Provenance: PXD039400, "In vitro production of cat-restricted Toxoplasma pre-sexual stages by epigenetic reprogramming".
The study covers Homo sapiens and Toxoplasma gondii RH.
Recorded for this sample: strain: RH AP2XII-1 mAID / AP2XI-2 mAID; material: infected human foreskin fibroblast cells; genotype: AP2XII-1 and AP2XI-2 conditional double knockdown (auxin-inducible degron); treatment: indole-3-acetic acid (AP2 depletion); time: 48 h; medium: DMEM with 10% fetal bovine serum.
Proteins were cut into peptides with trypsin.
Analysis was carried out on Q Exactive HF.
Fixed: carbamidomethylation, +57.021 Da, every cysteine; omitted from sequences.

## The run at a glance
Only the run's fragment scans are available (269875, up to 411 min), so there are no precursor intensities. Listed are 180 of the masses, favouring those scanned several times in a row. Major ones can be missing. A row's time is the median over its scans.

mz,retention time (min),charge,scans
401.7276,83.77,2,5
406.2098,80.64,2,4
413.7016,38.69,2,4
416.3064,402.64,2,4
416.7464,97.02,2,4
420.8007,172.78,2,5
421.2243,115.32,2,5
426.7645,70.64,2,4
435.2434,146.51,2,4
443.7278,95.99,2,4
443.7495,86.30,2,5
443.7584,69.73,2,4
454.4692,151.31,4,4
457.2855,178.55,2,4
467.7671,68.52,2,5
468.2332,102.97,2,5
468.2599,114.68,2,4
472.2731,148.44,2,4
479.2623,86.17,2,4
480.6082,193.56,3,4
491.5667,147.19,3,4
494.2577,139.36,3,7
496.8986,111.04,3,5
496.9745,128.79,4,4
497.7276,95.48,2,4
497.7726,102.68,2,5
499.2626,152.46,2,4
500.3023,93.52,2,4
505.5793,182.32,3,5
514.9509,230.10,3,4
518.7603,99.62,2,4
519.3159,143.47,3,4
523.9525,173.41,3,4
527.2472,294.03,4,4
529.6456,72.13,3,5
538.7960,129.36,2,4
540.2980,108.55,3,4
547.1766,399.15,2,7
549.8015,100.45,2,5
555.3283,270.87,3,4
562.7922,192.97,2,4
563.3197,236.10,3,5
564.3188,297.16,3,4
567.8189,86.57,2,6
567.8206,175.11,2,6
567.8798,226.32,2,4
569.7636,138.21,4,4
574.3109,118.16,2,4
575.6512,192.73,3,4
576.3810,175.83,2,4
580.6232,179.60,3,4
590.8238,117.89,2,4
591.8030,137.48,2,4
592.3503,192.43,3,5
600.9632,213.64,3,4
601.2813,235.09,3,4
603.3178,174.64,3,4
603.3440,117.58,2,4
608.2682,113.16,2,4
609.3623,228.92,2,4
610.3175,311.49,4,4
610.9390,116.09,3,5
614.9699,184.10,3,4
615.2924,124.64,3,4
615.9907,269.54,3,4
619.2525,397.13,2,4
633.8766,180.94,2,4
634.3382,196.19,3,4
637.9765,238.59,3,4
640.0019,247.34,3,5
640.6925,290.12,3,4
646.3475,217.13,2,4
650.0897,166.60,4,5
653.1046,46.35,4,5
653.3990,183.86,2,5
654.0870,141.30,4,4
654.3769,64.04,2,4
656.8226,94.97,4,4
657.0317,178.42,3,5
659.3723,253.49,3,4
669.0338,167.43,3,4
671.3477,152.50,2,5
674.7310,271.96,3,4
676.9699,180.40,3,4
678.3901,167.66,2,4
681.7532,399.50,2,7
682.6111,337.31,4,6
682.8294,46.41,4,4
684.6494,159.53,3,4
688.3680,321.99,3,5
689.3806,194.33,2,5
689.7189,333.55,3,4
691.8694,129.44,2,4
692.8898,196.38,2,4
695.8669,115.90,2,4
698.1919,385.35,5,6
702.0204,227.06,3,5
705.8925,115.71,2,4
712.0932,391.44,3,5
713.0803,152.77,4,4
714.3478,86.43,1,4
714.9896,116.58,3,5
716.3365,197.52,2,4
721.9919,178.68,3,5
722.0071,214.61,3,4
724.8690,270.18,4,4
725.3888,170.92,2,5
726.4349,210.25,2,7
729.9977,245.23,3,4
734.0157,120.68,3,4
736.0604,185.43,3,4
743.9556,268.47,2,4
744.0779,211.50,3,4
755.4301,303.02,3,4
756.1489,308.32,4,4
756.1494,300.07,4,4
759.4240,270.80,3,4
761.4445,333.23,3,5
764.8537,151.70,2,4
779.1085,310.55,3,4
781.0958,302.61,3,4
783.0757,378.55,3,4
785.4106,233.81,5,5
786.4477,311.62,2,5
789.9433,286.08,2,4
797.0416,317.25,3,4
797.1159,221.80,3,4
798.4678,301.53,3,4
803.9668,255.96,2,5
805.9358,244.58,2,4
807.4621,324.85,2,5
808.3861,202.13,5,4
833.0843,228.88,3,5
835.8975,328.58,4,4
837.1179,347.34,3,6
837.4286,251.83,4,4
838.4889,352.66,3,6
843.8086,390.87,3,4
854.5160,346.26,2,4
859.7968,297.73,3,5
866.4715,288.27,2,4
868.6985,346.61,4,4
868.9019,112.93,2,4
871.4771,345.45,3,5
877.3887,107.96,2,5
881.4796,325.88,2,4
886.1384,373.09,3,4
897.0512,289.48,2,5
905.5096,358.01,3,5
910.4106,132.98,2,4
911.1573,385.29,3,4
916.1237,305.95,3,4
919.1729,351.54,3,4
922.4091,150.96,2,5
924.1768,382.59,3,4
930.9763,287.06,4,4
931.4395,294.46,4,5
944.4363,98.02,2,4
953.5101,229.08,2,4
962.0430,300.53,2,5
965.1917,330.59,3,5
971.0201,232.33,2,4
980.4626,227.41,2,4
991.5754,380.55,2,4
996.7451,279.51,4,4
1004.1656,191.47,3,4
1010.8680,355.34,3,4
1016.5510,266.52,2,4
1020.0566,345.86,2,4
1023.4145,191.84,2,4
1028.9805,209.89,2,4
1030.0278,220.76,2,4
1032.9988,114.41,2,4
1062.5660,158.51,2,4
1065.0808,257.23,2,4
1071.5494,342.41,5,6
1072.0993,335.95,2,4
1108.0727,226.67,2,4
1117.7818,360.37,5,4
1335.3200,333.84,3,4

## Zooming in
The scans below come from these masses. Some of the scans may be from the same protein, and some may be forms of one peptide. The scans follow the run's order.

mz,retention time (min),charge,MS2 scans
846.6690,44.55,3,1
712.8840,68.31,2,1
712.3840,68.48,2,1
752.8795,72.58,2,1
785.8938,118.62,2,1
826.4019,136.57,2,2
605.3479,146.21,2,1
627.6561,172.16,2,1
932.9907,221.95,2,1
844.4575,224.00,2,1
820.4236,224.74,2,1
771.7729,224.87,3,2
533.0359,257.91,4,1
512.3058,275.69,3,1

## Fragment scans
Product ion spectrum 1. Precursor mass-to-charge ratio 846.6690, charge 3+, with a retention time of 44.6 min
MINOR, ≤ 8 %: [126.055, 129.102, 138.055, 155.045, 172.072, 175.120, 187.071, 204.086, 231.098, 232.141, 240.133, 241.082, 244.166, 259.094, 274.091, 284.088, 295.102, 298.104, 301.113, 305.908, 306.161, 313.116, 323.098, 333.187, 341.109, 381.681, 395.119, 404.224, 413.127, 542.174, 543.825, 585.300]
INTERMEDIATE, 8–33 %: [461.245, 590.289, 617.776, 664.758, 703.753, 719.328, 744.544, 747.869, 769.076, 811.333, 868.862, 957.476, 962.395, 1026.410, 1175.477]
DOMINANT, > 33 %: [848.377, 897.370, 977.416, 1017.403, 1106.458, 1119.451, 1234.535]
Sequences that fit:
1. GNEGEEEGDEEEKEEEEEGATGR, probability 99%
Source protein: Uncharacterized protein (TGRH88_041430, A0A7J6JZ97, Toxoplasma gondii)
Interpreted peaks: b2-NH3 155.045, b2 172.072, y1 175.120, internal EG 187.071, internal EE-CO 231.098, y2 232.141, internal EE-H2O 241.082, internal EE 259.094, b3-NH3 284.088, b3 301.113, y3 333.187, b4-NH3 341.109, y4 404.224, y5 461.245, y6 590.289, y11(2+) 617.776, y7 719.328, y14(2+) 811.333, y8 848.377, y15(2+) 868.862, y16(2+) 897.370, y9 977.416, y18-H2O(2+) 1017.403, y18(2+) 1026.410, y10 1106.458, y20(2+) 1119.451, y11 1234.535

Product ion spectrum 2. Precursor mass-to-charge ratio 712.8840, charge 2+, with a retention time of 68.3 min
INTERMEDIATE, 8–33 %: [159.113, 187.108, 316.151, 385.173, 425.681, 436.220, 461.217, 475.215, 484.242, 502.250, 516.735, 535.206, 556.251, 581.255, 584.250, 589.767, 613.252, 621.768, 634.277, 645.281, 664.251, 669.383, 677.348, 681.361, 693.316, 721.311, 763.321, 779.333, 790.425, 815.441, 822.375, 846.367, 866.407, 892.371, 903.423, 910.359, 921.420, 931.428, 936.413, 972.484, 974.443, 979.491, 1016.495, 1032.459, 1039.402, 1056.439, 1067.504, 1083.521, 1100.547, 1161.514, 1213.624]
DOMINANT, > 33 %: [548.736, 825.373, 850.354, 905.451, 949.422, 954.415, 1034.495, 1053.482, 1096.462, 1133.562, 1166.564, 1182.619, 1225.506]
Sequences that fit:
1. LPLQYQGSQVYK at M+1, probability 55%
Source protein: Transmembrane protein (TGVEG_262880, V5B8F8, Toxoplasma gondii), if the peptide is right
Interpreted peaks: y6 681.361, y8 972.484, y9-NH3 1083.521, y9 1100.547, y10 1213.624

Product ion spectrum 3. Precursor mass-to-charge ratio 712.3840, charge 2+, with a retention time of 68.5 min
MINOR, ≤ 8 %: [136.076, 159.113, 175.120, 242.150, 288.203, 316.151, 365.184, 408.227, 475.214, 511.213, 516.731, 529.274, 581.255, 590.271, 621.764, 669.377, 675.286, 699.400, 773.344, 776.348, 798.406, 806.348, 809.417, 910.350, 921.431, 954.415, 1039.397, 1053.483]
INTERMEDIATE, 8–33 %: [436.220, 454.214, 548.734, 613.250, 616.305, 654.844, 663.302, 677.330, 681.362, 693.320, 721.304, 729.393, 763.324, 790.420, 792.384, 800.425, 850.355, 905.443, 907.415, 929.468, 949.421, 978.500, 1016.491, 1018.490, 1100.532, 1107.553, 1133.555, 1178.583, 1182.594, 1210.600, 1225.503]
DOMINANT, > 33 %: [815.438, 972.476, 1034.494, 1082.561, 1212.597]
Sequences that fit:
1. LPLQYQGSQVYK, probability 90%
Source protein: Transmembrane protein (TGVEG_262880, V5B8F8, Toxoplasma gondii)
Interpreted peaks: immonium Y 136.076, y6 681.362, y7-NH3 792.384, b7 800.425, y7 809.417, y8 972.476, y9 1100.532

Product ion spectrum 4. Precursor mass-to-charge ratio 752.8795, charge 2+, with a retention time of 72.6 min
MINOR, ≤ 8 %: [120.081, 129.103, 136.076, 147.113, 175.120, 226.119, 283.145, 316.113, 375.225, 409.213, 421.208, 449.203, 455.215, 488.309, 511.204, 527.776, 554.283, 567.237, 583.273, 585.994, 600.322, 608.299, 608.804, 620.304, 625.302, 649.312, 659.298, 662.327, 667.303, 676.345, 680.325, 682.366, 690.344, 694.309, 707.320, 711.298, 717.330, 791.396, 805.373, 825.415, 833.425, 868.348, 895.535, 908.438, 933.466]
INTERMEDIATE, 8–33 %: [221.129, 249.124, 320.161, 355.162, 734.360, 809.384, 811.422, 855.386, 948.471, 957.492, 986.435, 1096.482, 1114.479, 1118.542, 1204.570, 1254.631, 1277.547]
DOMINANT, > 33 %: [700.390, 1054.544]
Sequences that fit: no peptide assigned
Several fragments fit a peptide of similar m/z: TFAEPEQPDIEVK [z=2] - y1 147.113, b2 249.124, b3 320.161, y3 375.225, b4 449.203, y4 488.309, y6 700.390, y8 957.492, y9 1054.544

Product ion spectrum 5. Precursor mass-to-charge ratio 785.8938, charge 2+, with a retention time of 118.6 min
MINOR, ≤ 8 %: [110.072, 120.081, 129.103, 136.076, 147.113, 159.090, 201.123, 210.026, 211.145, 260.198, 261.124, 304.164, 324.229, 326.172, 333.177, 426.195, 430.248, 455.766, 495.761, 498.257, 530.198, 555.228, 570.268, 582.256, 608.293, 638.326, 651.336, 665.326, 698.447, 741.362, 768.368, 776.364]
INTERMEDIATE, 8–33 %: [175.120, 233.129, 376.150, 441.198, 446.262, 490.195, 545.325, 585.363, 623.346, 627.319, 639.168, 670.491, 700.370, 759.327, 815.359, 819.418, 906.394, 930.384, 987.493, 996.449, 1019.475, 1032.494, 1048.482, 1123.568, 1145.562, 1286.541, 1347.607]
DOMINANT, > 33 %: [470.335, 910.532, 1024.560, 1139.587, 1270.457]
Sequences that fit:
1. GNPYDNPDIDPLIK, probability 99%
Source protein: Uncharacterized protein (TGRH88_041430, A0A7J6JZ97, Toxoplasma gondii)
Interpreted peaks: y1-H2O 129.103, immonium Y 136.076, y1 147.113, internal PL 211.145, internal PY-CO 233.129, y2 260.198, internal PY 261.124, internal PLI 324.229, internal PDI 326.172, internal PYD 376.150, internal PDID 441.198, y8(2+) 455.766, y4 470.335, internal NPYD 490.195, y5 585.363, internal PDIDPL 651.336, y6 698.447, y8 910.532, y9 1024.560, y10 1139.587

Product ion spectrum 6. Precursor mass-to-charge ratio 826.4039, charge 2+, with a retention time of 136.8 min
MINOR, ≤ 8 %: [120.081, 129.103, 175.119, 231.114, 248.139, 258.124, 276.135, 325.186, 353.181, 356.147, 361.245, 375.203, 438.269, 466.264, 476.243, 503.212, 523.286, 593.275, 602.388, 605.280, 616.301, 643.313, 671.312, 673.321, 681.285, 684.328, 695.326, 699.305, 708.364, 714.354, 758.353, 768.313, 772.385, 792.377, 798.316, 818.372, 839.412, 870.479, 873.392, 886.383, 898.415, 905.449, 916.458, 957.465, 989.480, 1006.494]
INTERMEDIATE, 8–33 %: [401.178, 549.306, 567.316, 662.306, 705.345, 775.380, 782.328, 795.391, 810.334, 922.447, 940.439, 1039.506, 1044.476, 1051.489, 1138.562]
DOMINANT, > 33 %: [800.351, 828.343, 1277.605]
Sequences that fit:
1. QFVPEEFLGENQSK, probability 99%
Source protein: Transmembrane protein (TGVEG_262880, V5B8F8, Toxoplasma gondii)
Interpreted peaks: immonium F 120.081, y1-H2O 129.103, a2 248.139, b2-H2O 258.124, b2 276.135, b3 375.203, y4 476.243, internal PEEF 503.212, y5 605.280, y6 662.306, y7-NH3 758.353, y7 775.380, y8-NH3 905.449, y8 922.447, y9 1051.489, y11 1277.605

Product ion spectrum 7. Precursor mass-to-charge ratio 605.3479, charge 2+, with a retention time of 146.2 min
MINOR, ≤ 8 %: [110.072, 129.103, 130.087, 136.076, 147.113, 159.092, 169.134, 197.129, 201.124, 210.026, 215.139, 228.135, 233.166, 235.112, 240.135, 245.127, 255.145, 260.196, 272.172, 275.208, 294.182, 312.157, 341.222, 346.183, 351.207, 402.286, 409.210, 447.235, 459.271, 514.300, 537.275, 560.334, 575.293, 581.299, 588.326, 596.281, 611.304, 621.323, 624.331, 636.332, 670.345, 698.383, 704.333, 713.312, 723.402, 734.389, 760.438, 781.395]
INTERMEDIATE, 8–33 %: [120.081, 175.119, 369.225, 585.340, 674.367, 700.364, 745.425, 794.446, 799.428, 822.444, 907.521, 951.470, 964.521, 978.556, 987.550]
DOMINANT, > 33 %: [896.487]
Sequences that fit:
1. LSIPVDALEPR, probability 99%
Source protein: Transmembrane protein (TGVEG_262880, V5B8F8, Toxoplasma gondii)
Interpreted peaks: y1 175.119, b2 201.124, y2-NH3 255.145, y2 272.172, internal PVD 312.157, y4 514.300, y5 585.340, y6 700.364, y7 799.428, y8 896.487

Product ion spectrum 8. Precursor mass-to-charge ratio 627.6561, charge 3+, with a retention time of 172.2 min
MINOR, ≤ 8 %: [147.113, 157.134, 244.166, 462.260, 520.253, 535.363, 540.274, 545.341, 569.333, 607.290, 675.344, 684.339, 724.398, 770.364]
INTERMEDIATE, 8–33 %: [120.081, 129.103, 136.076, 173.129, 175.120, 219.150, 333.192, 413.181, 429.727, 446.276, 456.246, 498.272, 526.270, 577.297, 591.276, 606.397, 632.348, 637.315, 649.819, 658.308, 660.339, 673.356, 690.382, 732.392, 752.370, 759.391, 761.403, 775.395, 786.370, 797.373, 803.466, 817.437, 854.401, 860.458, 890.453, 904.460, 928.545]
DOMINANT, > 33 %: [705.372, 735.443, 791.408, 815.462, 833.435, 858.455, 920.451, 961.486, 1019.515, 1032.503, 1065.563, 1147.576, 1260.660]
Sequences that fit:
1. GM[Oxidation]TTLLSSLGAQCVIASR, probability 99%
Source protein: 2,4-dienoyl-CoA reductase [(3E)-enoyl-CoA-producing], mitochondrial (DECR1, Q16698, Homo sapiens)
Interpreted peaks: y1 175.120, y3 333.192, y4 446.276, b5-CH4SO 456.246, b5 520.253, y5 545.341, b6-CH4SO 569.333, y6 705.372, y7 833.435, y8 904.460, y9 961.486

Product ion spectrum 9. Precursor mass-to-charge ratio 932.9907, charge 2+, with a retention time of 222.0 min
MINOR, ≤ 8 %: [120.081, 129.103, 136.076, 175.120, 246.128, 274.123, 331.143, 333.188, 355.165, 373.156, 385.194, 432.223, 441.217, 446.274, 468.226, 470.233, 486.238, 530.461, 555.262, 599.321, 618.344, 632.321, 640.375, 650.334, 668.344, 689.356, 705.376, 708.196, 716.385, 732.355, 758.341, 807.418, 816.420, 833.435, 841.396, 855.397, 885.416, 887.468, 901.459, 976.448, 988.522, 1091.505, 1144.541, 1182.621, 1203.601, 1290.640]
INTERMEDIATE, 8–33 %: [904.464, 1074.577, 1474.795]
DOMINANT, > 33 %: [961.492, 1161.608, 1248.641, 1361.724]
Against scan 8, the neutral mass is about 15.98 Da lighter. Recurring here: that scan's y1, y3, y4, y6 and y7.
Sequences that fit:
1. GMTTLLSSLGAQCVIASR, probability 99%
Source protein: 2,4-dienoyl-CoA reductase [(3E)-enoyl-CoA-producing], mitochondrial (DECR1, Q16698, Homo sapiens)
Interpreted peaks: y1 175.120, y3 333.188, b4-H2O 373.156, y4 446.274, b5-H2O 486.238, b6-H2O 599.321, y6 705.376, y7 833.435, y10 1074.577, y11 1161.608, y12 1248.641, y13 1361.724, y14 1474.795

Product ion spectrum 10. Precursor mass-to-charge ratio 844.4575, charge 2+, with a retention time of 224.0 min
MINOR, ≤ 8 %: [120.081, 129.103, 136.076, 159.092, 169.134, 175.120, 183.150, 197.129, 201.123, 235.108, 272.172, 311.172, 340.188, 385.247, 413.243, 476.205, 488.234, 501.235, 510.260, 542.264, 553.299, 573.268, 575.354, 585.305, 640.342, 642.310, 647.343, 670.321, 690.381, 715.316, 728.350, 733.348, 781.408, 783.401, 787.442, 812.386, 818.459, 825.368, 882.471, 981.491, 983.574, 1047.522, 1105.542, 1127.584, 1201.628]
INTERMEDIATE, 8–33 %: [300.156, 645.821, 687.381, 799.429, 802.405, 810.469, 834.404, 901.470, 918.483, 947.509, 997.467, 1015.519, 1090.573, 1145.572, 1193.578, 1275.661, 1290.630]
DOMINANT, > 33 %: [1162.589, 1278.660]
Sequences that fit:
1. ALDLIFNVDSNTLPR, probability 99%
Source protein: Transmembrane protein (TGVEG_262880, V5B8F8, Toxoplasma gondii)
Interpreted peaks: immonium F 120.081, y1 175.120, y2 272.172, b3 300.156, a4 385.247, b4 413.243, y6 687.381, b7 787.442, y7 802.405, y8 901.470, y9 1015.519, y10-NH3 1145.572, y10 1162.589, y11 1275.661

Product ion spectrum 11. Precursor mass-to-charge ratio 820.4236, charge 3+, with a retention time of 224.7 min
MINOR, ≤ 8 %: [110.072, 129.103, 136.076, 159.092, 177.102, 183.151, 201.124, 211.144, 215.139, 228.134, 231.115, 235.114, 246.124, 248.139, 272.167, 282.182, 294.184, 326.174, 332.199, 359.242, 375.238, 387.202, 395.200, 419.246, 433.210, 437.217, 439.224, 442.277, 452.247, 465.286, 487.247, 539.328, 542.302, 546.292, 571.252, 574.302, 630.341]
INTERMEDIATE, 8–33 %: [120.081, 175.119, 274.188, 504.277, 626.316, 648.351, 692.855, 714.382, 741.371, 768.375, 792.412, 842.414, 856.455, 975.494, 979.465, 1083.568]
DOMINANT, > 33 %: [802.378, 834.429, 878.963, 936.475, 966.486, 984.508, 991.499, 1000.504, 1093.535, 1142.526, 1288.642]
Sequences that fit:
1. LASWQDSSVVMGLWRPTPGDVR at M+2, probability 90%
Source protein: Transmembrane protein (TGVEG_262880, V5B8F8, Toxoplasma gondii)
Interpreted peaks: immonium W 159.092, y1 175.119, y2 274.188, y12(2+) 692.855, y16(2+) 878.963, y17(2+) 936.475, y18-H2O(2+) 991.499, y18(2+) 1000.504, y9 1083.568, y19(2+) 1093.535

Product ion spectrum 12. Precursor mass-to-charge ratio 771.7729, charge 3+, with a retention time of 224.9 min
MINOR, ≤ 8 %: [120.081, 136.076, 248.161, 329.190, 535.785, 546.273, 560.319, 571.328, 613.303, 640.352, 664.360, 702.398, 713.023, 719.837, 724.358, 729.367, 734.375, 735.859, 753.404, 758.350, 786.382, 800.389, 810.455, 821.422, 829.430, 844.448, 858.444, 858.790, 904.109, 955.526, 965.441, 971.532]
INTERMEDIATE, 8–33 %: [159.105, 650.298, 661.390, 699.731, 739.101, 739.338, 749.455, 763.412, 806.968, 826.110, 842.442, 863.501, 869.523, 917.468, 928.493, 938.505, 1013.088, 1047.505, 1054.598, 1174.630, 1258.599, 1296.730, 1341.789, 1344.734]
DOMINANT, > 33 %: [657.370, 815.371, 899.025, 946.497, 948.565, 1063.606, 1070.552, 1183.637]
Sequences that fit:
1. SVTEVALDRPLYVVLPANSLR at M+1, probability 99%
Source protein: Transmembrane protein (TGVEG_262880, V5B8F8, Toxoplasma gondii)
Interpreted peaks: immonium Y 136.076, y6(2+) 329.190, y5 560.319, y6-NH3 640.352, y6 657.370, b12-NH3(2+) 664.360, y13(2+) 749.455, b14-NH3(2+) 763.412, y14(2+) 806.968, y15(2+) 863.501, y8 869.523, y16(2+) 899.025, y17(2+) 948.565, b9 971.532, y18(2+) 1013.088, y19-H2O(2+) 1054.598, y19(2+) 1063.606, y12 1341.789, b12 1344.734

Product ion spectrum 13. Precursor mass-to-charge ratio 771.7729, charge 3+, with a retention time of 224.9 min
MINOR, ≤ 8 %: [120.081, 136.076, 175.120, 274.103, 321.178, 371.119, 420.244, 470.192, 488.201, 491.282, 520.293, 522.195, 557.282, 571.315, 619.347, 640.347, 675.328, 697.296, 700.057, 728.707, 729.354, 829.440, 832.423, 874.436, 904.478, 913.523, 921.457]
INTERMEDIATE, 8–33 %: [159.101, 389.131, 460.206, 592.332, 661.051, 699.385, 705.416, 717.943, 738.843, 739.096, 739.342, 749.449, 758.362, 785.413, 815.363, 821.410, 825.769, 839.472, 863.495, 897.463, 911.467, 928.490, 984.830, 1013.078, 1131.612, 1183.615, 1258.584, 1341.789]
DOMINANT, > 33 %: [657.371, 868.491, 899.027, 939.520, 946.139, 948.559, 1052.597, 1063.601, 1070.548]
Sequences that fit:
1. SVTEVALDRPLYVVLPANSLR at M+1, probability 90%
Source protein: Transmembrane protein (TGVEG_262880, V5B8F8, Toxoplasma gondii)
Interpreted peaks: immonium Y 136.076, y1 175.120, y6-NH3 640.347, y6 657.371, y13(2+) 749.449, y15(2+) 863.495, b16-NH3(2+) 868.491, y16(2+) 899.027, y17(2+) 948.559, y18(2+) 1013.078, y19(2+) 1063.601, y12 1341.789

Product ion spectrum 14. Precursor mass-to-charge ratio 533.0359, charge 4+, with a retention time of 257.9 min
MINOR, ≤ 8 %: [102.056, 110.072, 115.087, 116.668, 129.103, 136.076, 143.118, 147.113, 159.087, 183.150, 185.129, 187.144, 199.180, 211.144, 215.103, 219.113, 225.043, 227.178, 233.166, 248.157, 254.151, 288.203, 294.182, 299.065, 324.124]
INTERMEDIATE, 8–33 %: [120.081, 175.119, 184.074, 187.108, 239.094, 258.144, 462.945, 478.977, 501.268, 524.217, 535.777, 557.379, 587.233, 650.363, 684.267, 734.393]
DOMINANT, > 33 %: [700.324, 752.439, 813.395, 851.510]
Sequences that fit:
1. AEDAHVPLLLSAVLLHCDR, probability 90%
Source protein: C4orf27-like protein (TGVEG_257030, A0A125YLV7, Toxoplasma gondii)
Interpreted peaks: immonium E 102.056, immonium H 110.072, y1 175.119, internal SAV 258.144, b5 524.217, y9(2+) 535.777, y4 587.233, y5 700.324, y6 813.395

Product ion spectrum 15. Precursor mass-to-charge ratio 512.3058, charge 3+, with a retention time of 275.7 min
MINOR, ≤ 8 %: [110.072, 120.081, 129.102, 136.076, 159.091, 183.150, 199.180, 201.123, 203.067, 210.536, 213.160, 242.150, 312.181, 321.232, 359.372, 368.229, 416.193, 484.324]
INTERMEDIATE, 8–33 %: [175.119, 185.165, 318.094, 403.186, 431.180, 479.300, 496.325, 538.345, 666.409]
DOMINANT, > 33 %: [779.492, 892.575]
Sequences that fit:
1. LVSDDLILQLLHR, probability 99%
Source protein: Adenylate kinase superfamily protein (BN1205_075830, A0A0F7UWC1, Toxoplasma gondii)
Interpreted peaks: immonium H 110.072, y1 175.119, a2 185.165, internal SD 203.067, b2 213.160, internal LQ 242.150, y2 312.181, internal SDD 318.094, internal SDDL 431.180, y4 538.345, y5 666.409, y6 779.492, y7 892.575

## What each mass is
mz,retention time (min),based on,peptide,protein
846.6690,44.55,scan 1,GNEGEEEGDEEEKEEEEEGATGR,Uncharacterized protein (A0A7J6JZ97)
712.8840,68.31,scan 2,LPLQYQGSQVYK at M+1 (uncertain),"Transmembrane protein (V5B8F8), if the peptide is right"
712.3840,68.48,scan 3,LPLQYQGSQVYK,Transmembrane protein (V5B8F8)
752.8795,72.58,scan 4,unassigned,-
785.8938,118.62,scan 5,GNPYDNPDIDPLIK,Uncharacterized protein (A0A7J6JZ97)
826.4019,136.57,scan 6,QFVPEEFLGENQSK,Transmembrane protein (V5B8F8)
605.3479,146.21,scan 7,LSIPVDALEPR,Transmembrane protein (V5B8F8)
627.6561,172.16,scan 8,GM[Oxidation]TTLLSSLGAQCVIASR,DECR1
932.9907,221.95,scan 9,GMTTLLSSLGAQCVIASR,DECR1
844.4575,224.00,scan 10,ALDLIFNVDSNTLPR,Transmembrane protein (V5B8F8)
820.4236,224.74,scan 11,LASWQDSSVVMGLWRPTPGDVR at M+2,Transmembrane protein (V5B8F8)
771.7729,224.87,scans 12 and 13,SVTEVALDRPLYVVLPANSLR at M+1,Transmembrane protein (V5B8F8)
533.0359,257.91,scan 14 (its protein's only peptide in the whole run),AEDAHVPLLLSAVLLHCDR,C4orf27-like protein (A0A125YLV7) (rests on one peptide)
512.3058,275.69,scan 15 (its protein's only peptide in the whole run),LVSDDLILQLLHR,Adenylate kinase superfamily protein (A0A0F7UWC1) (rests on one peptide)

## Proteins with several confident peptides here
- Scans 1 and 5: 2 peptides of Uncharacterized protein (TGRH88_041430, A0A7J6JZ97, Toxoplasma gondii). These scans cover residues 440-462 and 503-516 of its 768 residues.
- Scans 3, 6, 7, 10, 11, 12 and 13: 6 peptides of Transmembrane protein (TGVEG_262880, V5B8F8, Toxoplasma gondii). These scans cover residues 697-717, 980-990, 999-1020, 1045-1059, 1951-1964 and 2500-2511 of its 2667 residues. Scan 2 may belong here too.